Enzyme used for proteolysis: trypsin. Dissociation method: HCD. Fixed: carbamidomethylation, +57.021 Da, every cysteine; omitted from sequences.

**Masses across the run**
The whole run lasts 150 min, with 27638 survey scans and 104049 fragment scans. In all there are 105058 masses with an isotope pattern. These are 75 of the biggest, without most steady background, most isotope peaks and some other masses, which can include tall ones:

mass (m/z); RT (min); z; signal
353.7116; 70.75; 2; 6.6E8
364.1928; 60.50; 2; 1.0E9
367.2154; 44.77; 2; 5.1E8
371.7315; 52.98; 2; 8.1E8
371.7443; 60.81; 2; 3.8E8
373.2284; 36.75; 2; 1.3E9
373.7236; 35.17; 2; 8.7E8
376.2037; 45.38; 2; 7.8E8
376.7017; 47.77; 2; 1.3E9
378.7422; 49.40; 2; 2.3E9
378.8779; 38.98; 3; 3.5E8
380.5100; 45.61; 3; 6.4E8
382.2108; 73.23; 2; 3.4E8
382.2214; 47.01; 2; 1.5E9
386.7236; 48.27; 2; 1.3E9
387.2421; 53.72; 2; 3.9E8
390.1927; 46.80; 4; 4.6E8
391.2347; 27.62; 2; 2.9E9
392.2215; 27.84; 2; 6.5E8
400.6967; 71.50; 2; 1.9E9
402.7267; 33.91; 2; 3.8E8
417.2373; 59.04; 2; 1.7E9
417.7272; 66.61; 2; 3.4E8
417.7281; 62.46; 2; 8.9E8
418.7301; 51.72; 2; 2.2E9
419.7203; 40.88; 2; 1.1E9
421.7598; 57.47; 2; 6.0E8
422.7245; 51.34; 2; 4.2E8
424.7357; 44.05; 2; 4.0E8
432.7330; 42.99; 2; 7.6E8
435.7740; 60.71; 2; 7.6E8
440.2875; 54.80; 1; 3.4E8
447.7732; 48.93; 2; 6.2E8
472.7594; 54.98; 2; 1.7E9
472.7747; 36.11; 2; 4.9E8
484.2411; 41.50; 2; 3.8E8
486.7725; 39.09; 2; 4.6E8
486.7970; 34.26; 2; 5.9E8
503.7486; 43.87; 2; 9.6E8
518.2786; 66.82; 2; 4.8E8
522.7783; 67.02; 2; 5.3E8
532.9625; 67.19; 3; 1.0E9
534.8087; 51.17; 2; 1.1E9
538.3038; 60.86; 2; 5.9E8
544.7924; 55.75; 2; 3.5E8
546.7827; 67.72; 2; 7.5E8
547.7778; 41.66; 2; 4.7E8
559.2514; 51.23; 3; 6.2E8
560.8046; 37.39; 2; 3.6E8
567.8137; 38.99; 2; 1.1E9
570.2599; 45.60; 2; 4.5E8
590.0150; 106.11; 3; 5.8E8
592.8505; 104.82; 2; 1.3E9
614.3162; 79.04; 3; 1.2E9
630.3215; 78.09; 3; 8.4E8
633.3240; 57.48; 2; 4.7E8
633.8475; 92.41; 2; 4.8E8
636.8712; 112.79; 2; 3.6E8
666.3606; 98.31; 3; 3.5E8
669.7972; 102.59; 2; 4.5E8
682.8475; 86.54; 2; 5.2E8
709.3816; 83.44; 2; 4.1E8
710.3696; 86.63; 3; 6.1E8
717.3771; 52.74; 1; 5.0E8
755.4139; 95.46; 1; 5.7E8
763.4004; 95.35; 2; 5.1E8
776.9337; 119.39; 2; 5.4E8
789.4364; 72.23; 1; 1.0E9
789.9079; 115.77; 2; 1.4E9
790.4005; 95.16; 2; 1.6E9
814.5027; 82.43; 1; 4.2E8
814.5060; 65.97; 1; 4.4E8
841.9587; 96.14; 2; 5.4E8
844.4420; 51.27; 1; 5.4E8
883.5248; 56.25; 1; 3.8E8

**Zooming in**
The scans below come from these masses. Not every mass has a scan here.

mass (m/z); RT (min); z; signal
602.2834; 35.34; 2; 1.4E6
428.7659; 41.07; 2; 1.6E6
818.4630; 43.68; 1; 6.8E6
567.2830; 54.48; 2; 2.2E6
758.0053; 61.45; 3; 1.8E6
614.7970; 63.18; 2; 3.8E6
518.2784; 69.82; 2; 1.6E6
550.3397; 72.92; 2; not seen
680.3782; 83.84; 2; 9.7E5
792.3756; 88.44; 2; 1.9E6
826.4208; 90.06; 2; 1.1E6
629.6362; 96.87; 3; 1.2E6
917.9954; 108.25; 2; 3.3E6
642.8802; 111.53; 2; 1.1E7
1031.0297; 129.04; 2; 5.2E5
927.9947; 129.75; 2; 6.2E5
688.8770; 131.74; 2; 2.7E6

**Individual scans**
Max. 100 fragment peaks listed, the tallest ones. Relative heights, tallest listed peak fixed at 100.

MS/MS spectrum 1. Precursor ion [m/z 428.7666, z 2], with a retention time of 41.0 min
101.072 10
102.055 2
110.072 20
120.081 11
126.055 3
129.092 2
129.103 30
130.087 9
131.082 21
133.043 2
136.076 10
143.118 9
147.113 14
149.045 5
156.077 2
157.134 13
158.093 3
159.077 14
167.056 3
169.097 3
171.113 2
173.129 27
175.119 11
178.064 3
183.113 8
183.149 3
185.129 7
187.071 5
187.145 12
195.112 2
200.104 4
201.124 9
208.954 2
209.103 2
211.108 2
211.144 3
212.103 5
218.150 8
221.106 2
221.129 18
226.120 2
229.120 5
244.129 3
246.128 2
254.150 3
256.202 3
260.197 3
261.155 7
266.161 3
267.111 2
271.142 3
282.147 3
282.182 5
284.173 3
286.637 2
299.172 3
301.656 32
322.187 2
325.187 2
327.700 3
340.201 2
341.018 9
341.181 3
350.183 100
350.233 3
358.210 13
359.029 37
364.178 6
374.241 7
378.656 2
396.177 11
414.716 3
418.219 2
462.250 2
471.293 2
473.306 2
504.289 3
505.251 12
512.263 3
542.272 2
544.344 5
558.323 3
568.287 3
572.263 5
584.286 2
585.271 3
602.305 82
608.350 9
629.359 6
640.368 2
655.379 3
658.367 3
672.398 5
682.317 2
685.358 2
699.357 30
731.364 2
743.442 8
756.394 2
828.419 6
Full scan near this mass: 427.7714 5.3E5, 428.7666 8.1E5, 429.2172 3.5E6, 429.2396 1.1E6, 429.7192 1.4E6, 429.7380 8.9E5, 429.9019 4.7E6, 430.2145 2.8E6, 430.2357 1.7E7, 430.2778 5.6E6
Labelled peaks: 101.072 = immonium Q, 129.103 = y1-H2O, 130.087 = y1-NH3, 147.113 = y1, 157.134 = a2, 185.129 = b2, 244.129 = y2-NH3, 261.155 = y2, 374.241 = y3, 473.306 = y4, 544.344 = y5, 655.379 = y6-NH3, 672.398 = y6, 743.442 = y7
Call: IAQAVLNK (prob. 90%)
Further peaks fit a co-eluting peptide: EVASLPNK, 2+, precursor 429.24. Ions: 229.120 = b2, 358.210 = y3, 471.293 = y4, 558.323 = y5, 629.359 = y6

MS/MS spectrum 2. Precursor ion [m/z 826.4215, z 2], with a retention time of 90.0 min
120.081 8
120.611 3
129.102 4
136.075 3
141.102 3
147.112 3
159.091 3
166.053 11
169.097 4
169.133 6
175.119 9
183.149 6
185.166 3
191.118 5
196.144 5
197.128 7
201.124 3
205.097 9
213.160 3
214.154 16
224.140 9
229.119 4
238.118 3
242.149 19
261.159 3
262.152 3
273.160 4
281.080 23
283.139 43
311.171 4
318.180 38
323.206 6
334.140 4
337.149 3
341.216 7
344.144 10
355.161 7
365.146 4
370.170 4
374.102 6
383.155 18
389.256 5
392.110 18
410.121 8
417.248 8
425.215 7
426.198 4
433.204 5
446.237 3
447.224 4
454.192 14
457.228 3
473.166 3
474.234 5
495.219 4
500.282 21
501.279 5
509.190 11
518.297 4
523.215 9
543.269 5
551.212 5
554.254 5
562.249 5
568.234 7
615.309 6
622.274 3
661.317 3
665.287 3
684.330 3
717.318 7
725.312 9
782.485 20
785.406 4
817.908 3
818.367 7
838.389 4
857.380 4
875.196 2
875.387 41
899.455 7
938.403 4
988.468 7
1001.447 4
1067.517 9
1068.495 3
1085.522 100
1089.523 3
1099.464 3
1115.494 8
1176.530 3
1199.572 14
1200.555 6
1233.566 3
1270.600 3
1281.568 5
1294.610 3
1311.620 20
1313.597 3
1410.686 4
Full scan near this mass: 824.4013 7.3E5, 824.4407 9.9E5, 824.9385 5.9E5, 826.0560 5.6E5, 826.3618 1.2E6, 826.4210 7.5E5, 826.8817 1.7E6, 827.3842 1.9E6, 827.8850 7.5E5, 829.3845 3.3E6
Labelled peaks: 129.102 = y1-H2O, 136.075 = immonium Y, 147.112 = y1, 214.154 = a2, 224.140 = b2-H2O, 242.149 = b2, 323.206 = b3-H2O, 341.216 = b3, 433.204 = y4, 562.249 = y5, 725.312 = y6, 817.908 = p-NH3++, 838.389 = y7, 1001.447 = y8, 1115.494 = y9, 1294.610 = y11-NH3, 1311.620 = y11, 1410.686 = y12
Call: QIVPVNYIYENGDK (prob. 99%)

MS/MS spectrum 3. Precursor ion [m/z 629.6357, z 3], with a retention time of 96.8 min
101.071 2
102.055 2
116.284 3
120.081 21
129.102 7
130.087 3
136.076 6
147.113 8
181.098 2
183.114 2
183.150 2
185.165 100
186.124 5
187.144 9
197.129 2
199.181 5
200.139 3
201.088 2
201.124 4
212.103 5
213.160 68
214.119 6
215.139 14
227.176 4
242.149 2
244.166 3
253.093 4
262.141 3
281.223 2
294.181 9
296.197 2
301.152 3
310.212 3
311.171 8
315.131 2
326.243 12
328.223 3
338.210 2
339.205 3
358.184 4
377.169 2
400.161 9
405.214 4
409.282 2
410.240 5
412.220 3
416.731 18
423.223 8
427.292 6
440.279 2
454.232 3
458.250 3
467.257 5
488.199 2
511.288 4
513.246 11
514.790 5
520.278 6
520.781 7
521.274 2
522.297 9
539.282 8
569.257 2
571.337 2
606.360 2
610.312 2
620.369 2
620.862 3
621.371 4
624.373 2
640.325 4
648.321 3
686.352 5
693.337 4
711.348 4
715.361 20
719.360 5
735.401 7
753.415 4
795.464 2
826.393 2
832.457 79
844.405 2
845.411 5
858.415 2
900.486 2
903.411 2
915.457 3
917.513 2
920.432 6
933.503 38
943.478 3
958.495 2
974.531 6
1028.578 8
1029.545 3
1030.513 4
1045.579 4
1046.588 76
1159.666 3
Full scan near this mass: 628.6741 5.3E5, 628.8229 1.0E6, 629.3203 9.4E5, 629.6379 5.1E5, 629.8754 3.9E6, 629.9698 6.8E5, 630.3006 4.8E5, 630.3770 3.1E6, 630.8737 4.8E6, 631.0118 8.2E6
Labelled peaks: 101.071 = immonium Q, 102.055 = immonium E, 120.081 = immonium F, 129.102 = y1-H2O, 130.087 = y1-NH3, 147.113 = y1, 253.093 = b2, 262.141 = y2, 358.184 = y6++, 377.169 = y3, 400.161 = b3, 488.199 = y4-NH3, 513.246 = b4, 693.337 = b6-H2O, 711.348 = b6, 715.361 = y6, 826.393 = y7-H2O, 844.405 = y7, 858.415 = b7
Call: DHFLPTFNAEPLQDDK (prob. 90%)
Further peaks fit a co-eluting peptide: VILTPNVVEFK, 2+, precursor 629.87. Ions: 213.160 = b2, 294.181 = y2, 326.243 = b3, 423.223 = y3, 427.292 = b4, 735.401 = y6, 832.457 = y7, 933.503 = y8, 1046.588 = y9, 1159.666 = y10

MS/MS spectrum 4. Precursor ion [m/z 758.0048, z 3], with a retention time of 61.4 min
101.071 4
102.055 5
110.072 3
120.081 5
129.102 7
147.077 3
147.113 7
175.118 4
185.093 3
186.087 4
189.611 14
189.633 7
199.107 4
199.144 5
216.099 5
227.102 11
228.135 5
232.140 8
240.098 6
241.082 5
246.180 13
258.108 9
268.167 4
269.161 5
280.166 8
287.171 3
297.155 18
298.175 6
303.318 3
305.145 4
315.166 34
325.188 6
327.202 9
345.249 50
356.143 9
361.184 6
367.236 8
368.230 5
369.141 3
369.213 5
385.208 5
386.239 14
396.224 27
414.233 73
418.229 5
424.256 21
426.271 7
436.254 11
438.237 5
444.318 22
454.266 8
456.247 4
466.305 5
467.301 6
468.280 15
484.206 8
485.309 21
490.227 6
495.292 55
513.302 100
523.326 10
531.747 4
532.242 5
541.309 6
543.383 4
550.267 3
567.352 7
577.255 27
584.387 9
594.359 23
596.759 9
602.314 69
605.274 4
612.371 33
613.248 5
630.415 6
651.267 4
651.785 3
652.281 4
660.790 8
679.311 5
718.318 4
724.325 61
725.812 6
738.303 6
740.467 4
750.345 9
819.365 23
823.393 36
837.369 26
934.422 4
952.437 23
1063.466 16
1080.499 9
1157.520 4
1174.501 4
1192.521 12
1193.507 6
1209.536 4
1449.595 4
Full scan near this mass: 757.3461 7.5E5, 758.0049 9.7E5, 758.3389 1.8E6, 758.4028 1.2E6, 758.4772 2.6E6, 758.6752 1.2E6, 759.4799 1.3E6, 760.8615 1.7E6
Labelled peaks: 101.071 = immonium Q, 102.055 = immonium E, 110.072 = immonium H, 120.081 = immonium F, 175.118 = y1, 232.140 = y2, 356.143 = internal PEE, 361.184 = y3, 484.206 = internal PEEQ, 490.227 = y4, 531.747 = y9-H2O++, 532.242 = b10++, 550.267 = b5, 577.255 = y5, 596.759 = b11++, 605.274 = y10++, 613.248 = internal PEEQE, 651.785 = b12-H2O++, 652.281 = b12-NH3++, 660.790 = b12++, 679.311 = b6, 718.318 = y12++, 724.325 = y6, 750.345 = b7, 819.365 = b8-H2O, 823.393 = y7, 837.369 = b8, 934.422 = b9, 952.437 = y8, 1063.466 = b10, 1080.499 = y9, 1174.501 = b11-H2O, 1192.521 = b11, 1209.536 = y10, 1449.595 = b13
Call: VPSHEEASPEEQEVFSEEGR (prob. 99%)

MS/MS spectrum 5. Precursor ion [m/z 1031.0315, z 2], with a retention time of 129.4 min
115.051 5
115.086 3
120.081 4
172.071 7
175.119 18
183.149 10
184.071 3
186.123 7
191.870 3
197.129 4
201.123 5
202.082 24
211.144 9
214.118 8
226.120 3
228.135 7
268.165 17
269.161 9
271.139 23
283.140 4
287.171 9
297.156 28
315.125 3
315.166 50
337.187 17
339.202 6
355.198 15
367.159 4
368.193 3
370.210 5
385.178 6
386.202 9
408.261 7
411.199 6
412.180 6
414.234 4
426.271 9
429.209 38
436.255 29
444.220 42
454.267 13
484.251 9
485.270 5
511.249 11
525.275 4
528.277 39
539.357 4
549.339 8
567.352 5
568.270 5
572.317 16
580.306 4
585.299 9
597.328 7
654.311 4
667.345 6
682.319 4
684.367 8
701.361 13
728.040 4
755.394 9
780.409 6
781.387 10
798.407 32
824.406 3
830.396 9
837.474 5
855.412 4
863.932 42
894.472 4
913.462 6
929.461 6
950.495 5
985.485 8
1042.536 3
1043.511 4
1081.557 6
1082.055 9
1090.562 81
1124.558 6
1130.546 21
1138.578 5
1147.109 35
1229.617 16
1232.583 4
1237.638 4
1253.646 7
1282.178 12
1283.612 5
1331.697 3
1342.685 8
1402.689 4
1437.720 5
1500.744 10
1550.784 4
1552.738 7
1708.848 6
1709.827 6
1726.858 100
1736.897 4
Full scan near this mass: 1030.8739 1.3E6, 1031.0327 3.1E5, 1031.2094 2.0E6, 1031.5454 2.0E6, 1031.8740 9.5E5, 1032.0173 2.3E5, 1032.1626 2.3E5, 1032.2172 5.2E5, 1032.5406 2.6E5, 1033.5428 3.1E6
Labelled peaks: 120.081 = immonium F, 197.129 = b2, 268.165 = b3, 511.249 = b5, 824.406 = b8, 950.495 = y8, 1124.558 = y10, 1237.638 = y11, 1437.720 = y13, 1550.784 = y14
Call: VPANEIEAISSPLM(+15.99)GIFEK (prob. 90%)

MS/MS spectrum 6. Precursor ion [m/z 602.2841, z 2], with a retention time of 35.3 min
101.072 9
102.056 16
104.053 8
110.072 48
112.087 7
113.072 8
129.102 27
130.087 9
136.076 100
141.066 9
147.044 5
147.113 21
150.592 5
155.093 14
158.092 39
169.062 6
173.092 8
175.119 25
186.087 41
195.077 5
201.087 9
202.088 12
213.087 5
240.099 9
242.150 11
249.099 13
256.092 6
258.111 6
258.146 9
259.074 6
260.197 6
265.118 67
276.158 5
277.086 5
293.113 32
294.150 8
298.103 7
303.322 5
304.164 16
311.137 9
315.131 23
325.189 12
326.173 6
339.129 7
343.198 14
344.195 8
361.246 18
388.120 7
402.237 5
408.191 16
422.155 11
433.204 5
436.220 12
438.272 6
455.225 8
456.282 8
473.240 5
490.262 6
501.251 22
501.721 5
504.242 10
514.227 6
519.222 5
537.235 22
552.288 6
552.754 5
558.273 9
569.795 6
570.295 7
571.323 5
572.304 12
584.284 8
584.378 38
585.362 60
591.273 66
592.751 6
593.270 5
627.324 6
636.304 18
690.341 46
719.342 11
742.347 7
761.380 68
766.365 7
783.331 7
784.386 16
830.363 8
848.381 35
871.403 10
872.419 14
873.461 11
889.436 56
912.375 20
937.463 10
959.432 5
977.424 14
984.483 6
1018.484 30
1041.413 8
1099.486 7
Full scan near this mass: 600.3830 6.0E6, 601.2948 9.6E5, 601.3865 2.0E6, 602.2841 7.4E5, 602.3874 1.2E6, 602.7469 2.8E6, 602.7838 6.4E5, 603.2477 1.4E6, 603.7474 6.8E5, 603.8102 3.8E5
Labelled peaks: 101.072 = immonium Q, 102.056 = immonium E, 112.087 = immonium R-NH3, 158.092 = a2, 169.062 = b2-NH3, 175.119 = y1, 186.087 = b2, 258.146 = internal AVS, 298.103 = b3-NH3, 304.164 = y2, 315.131 = b3, 433.204 = y3, 436.220 = y8-H2O++, 504.242 = y4, 514.227 = b5, 591.273 = y5, 690.341 = y6, 761.380 = y7, 872.419 = y8-NH3, 889.436 = y8, 1018.484 = y9
Call: NAEQAVSAEER (prob. 99%)

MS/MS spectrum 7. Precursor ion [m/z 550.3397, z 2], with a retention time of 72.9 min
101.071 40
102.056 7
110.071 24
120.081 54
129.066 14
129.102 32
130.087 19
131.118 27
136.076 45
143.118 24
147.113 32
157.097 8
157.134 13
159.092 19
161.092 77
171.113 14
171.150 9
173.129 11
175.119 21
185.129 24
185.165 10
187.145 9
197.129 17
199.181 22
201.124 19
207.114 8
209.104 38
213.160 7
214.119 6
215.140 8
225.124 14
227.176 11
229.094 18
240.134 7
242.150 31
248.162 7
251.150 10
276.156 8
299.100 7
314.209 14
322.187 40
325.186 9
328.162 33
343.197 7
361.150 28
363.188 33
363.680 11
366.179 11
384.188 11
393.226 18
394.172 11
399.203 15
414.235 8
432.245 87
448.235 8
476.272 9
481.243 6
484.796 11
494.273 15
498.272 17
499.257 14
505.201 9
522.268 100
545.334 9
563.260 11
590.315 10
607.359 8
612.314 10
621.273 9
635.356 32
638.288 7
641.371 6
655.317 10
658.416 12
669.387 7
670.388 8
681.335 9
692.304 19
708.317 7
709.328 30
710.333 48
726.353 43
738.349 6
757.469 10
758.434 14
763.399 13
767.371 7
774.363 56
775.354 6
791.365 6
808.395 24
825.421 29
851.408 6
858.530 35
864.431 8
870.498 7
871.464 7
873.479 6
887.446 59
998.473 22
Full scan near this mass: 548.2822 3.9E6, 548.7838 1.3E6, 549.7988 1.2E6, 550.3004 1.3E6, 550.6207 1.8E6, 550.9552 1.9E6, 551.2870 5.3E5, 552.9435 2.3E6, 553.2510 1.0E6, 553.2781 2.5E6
Labelled peaks: 101.071 = immonium Q, 129.102 = y1-H2O, 130.087 = y1-NH3, 147.113 = y1, 225.124 = b2-NH3, 242.150 = b2, 248.162 = y2, 325.186 = b3-H2O, 343.197 = b3, 414.235 = y4-H2O, 432.245 = y4, 484.796 = y9-H2O++, 545.334 = y5, 658.416 = y6, 858.530 = y8
Call: IQTVLIPSTK (prob. 99%)

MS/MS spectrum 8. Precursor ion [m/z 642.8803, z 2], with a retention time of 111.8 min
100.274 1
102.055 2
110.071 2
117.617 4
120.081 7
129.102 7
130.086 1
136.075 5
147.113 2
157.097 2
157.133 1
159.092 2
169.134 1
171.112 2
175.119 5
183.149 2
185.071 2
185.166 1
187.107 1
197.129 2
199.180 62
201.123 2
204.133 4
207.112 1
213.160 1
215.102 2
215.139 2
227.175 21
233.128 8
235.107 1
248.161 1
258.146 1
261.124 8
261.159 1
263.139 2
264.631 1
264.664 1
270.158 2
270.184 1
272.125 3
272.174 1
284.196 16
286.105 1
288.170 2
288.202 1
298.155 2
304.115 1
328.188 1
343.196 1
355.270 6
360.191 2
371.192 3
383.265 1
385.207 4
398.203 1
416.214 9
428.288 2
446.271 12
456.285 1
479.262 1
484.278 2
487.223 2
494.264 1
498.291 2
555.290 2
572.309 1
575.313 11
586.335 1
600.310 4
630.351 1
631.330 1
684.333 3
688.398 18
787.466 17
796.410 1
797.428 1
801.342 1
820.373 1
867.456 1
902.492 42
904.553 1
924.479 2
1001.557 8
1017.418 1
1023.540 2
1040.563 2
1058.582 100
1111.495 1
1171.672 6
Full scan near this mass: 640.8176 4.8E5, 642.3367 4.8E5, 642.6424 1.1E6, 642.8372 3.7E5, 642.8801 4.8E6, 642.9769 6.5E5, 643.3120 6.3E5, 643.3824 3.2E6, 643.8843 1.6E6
Labelled peaks: 102.055 = immonium E, 129.102 = internal GV-CO, 157.097 = internal GV, 171.112 = internal IG, 175.119 = y1, 185.166 = internal VL-CO, 187.107 = internal VD-CO, 197.129 = internal TL-H2O, 199.180 = a2, 213.160 = internal VL, 215.102 = internal VD, 215.139 = internal TL, 227.175 = b2, 272.125 = internal GVD, 284.196 = b3, 288.202 = y2, 328.188 = internal DVL, 355.270 = a4, 371.192 = internal GVDV, 383.265 = b4, 385.207 = internal IGVD, 446.271 = y4, 498.291 = b5, 575.313 = y5, 586.335 = y11++, 688.398 = y6, 787.466 = y7, 902.492 = y8, 1001.557 = y9, 1040.563 = y10-H2O, 1058.582 = y10, 1171.672 = y11
Call: IIGVDVLEGTLR (prob. 99%)

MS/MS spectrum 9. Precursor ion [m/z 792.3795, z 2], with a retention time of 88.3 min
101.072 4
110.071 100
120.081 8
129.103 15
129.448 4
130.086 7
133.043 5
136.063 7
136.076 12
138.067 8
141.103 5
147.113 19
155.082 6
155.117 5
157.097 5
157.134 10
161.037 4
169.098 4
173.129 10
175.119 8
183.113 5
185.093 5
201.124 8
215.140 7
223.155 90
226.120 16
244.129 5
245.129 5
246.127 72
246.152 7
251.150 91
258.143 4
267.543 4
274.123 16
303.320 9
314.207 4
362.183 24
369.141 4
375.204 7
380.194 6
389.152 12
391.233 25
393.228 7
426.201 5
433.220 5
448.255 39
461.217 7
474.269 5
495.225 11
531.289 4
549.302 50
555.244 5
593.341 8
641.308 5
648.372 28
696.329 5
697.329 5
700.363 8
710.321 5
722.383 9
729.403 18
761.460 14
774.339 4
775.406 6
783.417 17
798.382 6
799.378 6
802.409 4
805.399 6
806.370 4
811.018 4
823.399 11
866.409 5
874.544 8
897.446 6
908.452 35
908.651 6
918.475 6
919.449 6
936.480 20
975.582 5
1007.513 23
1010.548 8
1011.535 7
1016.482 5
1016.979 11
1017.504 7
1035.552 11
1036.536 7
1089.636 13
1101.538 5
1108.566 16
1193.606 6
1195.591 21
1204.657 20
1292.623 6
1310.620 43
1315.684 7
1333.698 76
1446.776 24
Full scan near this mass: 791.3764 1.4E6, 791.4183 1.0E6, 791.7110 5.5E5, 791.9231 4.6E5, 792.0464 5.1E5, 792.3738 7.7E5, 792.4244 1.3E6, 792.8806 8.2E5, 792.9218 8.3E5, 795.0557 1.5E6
Labelled peaks: 120.081 = immonium F, 133.043 = a1, 175.119 = y1, 246.127 = a2, 246.152 = y2, 274.123 = b2, 389.152 = b3, 393.228 = y3, 593.341 = y5, 722.383 = y6, 775.406 = y7-H2O, 908.452 = y8, 1007.513 = y9, 1108.566 = y10, 1195.591 = y11, 1292.623 = y12-H2O, 1310.620 = y12
Call: CIDSTVDAETVFAR (prob. 90%)

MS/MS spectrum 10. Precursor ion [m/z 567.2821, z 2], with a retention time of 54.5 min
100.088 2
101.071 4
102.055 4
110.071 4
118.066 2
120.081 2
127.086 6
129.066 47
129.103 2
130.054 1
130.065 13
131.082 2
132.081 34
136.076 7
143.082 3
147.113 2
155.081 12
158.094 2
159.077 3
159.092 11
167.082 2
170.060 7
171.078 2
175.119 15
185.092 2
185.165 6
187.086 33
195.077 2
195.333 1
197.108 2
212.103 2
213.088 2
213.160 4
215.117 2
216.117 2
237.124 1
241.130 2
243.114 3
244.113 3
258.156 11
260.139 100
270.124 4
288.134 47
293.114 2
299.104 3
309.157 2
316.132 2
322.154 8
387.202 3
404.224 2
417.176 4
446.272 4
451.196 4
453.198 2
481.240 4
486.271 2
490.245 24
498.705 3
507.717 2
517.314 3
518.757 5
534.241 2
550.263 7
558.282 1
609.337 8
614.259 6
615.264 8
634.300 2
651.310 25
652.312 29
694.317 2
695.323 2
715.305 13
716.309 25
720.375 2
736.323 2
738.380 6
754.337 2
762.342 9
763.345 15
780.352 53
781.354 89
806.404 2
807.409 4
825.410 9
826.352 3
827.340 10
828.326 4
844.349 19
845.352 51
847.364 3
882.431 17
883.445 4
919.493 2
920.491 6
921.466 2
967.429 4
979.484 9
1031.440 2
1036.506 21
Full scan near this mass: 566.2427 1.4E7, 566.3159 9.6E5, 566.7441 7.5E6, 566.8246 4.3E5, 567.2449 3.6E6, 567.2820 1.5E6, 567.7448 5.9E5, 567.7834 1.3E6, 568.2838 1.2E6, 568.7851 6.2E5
Labelled peaks: 102.055 = immonium E, 127.086 = a2, 136.076 = immonium Y, 155.081 = b2, 158.094 = y1-NH3, 175.119 = y1, 309.157 = b4, 446.272 = y4, 481.240 = y9-H2O++, 490.245 = y9++, 518.757 = y10++, 558.282 = p-H2O++, 609.337 = y5, 738.380 = y6, 825.410 = y7, 882.431 = y8, 979.484 = y9, 1036.506 = y10
Call: PGPGSEYSLAR (prob. 99%)

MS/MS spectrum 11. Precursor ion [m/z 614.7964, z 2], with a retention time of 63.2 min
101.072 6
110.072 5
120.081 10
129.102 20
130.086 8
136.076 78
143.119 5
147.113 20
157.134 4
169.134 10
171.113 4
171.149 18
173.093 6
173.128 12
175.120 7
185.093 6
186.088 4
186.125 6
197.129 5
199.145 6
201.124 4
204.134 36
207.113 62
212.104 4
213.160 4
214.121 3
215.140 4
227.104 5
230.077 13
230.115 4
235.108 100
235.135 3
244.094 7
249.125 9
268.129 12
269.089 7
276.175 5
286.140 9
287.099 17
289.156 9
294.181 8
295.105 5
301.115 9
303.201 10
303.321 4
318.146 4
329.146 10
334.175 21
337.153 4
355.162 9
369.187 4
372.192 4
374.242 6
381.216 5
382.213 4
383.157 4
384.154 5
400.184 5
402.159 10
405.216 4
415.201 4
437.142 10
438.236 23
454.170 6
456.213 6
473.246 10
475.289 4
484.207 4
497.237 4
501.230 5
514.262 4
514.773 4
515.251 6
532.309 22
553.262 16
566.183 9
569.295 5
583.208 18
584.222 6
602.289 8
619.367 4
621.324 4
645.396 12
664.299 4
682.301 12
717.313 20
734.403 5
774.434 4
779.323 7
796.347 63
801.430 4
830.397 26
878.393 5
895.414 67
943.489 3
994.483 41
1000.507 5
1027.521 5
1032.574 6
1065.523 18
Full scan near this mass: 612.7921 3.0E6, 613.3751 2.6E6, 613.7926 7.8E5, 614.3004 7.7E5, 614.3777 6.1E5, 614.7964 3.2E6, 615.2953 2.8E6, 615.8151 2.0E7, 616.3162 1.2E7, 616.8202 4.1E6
Labelled peaks: 120.081 = immonium F, 129.102 = y1-H2O, 130.086 = y1-NH3, 136.076 = immonium Y, 143.119 = internal AV-CO, 147.113 = y1, 171.113 = internal AV, 171.149 = internal VV-CO, 186.125 = internal VN-CO, 199.145 = internal VV, 207.113 = a2, 214.121 = internal VN, 235.108 = b2, 244.094 = internal NE, 268.129 = y5-H2O++, 294.181 = y2, 334.175 = b3, 381.216 = y3, 438.236 = y4, 553.262 = y5, 664.299 = y6-H2O, 682.301 = y6, 779.323 = y7-NH3, 796.347 = y7, 878.393 = y8-NH3, 895.414 = y8, 994.483 = y9, 1065.523 = y10
Call: YAVVNEDGSFK (prob. 99%)

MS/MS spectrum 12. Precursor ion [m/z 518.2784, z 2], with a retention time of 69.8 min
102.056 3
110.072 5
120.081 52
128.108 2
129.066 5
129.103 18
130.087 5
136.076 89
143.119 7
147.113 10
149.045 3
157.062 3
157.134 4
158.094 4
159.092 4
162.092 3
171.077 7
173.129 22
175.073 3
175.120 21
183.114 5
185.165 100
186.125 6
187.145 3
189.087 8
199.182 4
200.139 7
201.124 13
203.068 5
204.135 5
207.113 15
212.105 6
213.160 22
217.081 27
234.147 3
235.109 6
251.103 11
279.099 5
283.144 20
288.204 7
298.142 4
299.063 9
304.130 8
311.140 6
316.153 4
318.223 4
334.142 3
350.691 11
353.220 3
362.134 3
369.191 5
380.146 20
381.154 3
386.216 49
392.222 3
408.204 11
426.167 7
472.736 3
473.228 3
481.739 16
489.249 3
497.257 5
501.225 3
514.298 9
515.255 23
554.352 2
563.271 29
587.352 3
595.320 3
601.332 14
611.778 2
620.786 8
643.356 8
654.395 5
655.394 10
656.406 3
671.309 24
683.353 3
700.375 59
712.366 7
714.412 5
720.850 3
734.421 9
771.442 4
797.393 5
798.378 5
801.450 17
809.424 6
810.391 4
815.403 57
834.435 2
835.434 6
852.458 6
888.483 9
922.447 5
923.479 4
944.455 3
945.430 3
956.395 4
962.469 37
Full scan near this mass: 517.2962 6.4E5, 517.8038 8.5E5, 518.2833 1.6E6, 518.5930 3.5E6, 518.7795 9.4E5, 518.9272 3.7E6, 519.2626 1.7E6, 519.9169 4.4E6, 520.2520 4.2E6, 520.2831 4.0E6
Labelled peaks: 102.056 = immonium E, 120.081 = immonium F, 158.094 = y1-NH3, 175.120 = y1, 207.113 = a2, 235.109 = b2, 288.204 = y2, 304.130 = b3-H2O, 392.222 = y7-H2O++, 514.298 = y4, 601.332 = y5, 714.412 = y6, 801.450 = y7, 888.483 = y8
Call: FSSLSPELR (prob. 99%)

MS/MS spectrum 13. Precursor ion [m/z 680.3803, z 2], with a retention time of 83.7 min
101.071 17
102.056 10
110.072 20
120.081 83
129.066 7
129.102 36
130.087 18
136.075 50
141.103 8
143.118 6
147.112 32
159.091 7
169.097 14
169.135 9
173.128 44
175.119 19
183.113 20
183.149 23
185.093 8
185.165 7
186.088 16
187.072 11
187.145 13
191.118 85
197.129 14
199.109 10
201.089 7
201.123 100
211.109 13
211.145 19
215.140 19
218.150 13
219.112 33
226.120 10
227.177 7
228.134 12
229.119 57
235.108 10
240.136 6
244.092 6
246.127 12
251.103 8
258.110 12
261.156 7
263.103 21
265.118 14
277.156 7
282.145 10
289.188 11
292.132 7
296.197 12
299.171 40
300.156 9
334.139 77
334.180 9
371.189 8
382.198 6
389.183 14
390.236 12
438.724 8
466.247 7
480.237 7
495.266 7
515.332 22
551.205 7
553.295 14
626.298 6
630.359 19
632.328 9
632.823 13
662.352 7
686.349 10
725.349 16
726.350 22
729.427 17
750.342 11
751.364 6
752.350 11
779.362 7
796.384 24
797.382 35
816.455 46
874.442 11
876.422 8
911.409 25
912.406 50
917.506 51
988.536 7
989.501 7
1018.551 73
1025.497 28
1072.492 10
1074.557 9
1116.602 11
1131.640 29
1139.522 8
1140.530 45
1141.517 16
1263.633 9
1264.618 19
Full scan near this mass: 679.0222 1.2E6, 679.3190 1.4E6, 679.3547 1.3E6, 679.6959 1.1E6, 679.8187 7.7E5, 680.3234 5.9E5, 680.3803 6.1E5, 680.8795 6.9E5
Labelled peaks: 101.071 = immonium Q, 102.056 = a1, 175.119 = y1, 201.123 = a2, 211.109 = b2-H2O, 229.119 = b2, 515.332 = y4, 630.359 = y5, 729.427 = y6, 816.455 = y7, 917.506 = y8, 1018.551 = y9, 1131.640 = y10
Call: EVITTSVDQVIR (prob. 99%)
Further peaks fit a co-eluting peptide: AFDLDAGDYTAAK, 2+, precursor 679.32. Ions: 147.112 = y1, 218.150 = y2, 219.112 = b2, 289.188 = y3, 334.139 = b3, 390.236 = y4, 553.295 = y5, 725.349 = y7, 796.384 = y8, 911.409 = y9, 1139.522 = y11

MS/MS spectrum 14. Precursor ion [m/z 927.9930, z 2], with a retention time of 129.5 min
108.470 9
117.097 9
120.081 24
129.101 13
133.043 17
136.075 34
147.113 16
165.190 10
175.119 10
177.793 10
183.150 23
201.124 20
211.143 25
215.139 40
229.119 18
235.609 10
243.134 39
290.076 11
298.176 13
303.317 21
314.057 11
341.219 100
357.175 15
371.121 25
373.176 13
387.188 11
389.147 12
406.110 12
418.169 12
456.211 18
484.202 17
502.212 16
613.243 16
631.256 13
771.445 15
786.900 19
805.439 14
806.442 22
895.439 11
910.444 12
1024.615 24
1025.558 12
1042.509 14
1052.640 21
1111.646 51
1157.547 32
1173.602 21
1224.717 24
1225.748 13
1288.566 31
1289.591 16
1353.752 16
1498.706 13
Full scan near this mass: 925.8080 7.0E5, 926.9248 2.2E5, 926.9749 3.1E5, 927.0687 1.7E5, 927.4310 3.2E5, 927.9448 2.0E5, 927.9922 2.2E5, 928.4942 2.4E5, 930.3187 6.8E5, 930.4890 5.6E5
Labelled peaks: 120.081 = immonium F, 129.101 = y1-H2O, 147.113 = y1, 298.176 = internal ISP, 341.219 = y3, 371.121 = b4-H2O, 387.188 = internal SGLE, 484.202 = b5-H2O, 502.212 = b5, 613.243 = b6-H2O, 631.256 = b6, 1024.615 = y9, 1111.646 = y10, 1224.717 = y11, 1353.752 = y12
Call: EDSGLEISPIFNVLPPK (prob. 90%)

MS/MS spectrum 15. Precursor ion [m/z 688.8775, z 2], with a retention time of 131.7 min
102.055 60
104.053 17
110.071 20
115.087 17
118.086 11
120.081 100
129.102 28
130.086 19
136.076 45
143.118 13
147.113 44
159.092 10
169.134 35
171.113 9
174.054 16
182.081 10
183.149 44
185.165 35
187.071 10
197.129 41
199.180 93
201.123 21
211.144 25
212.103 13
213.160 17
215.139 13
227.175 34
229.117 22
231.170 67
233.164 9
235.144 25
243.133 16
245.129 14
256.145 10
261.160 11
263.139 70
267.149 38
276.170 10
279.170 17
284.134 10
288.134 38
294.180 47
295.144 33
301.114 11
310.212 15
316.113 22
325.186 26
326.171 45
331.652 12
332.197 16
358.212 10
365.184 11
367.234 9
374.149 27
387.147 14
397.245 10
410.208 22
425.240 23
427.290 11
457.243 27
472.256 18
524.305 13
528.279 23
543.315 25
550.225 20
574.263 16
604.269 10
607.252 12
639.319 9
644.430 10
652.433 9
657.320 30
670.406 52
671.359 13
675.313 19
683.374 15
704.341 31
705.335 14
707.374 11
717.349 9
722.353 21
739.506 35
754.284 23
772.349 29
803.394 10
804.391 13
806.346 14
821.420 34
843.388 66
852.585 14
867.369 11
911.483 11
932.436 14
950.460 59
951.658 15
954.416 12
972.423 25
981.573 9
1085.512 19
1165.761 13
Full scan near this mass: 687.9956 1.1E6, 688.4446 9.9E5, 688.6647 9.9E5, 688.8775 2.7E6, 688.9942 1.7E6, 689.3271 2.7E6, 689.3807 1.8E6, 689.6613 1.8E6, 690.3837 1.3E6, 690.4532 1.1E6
Labelled peaks: 102.055 = immonium E, 118.086 = y1, 120.081 = immonium F, 136.076 = immonium Y, 212.103 = b2, 213.160 = y2-H2O, 231.170 = y2, 310.212 = internal PVL, 325.186 = b3, 326.171 = internal VEP, 358.212 = internal PLF, 425.240 = internal VEPV, 427.290 = y4, 472.256 = b4, 704.341 = b6-H2O, 707.374 = internal PLFSYV, 722.353 = b6, 804.391 = b7-NH3, 821.420 = b7, 950.460 = b8
Call: NPLFSYVEPVLV (prob. 99%)

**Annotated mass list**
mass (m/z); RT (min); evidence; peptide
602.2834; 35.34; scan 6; NAEQAVSAEER
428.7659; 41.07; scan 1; IAQAVLNK
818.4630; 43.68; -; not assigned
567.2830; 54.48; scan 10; PGPGSEYSLAR
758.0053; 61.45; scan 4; VPSHEEASPEEQEVFSEEGR
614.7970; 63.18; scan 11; YAVVNEDGSFK
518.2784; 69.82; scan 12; FSSLSPELR
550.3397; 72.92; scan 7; IQTVLIPSTK
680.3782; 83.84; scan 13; EVITTSVDQVIR
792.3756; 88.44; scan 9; CIDSTVDAETVFAR
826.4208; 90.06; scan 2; QIVPVNYIYENGDK
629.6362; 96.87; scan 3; DHFLPTFNAEPLQDDK
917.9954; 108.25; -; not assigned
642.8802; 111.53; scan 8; IIGVDVLEGTLR
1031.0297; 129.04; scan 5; VPANEIEAISSPLM(+15.99)GIFEK
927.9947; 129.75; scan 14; EDSGLEISPIFNVLPPK
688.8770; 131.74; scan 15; NPLFSYVEPVLV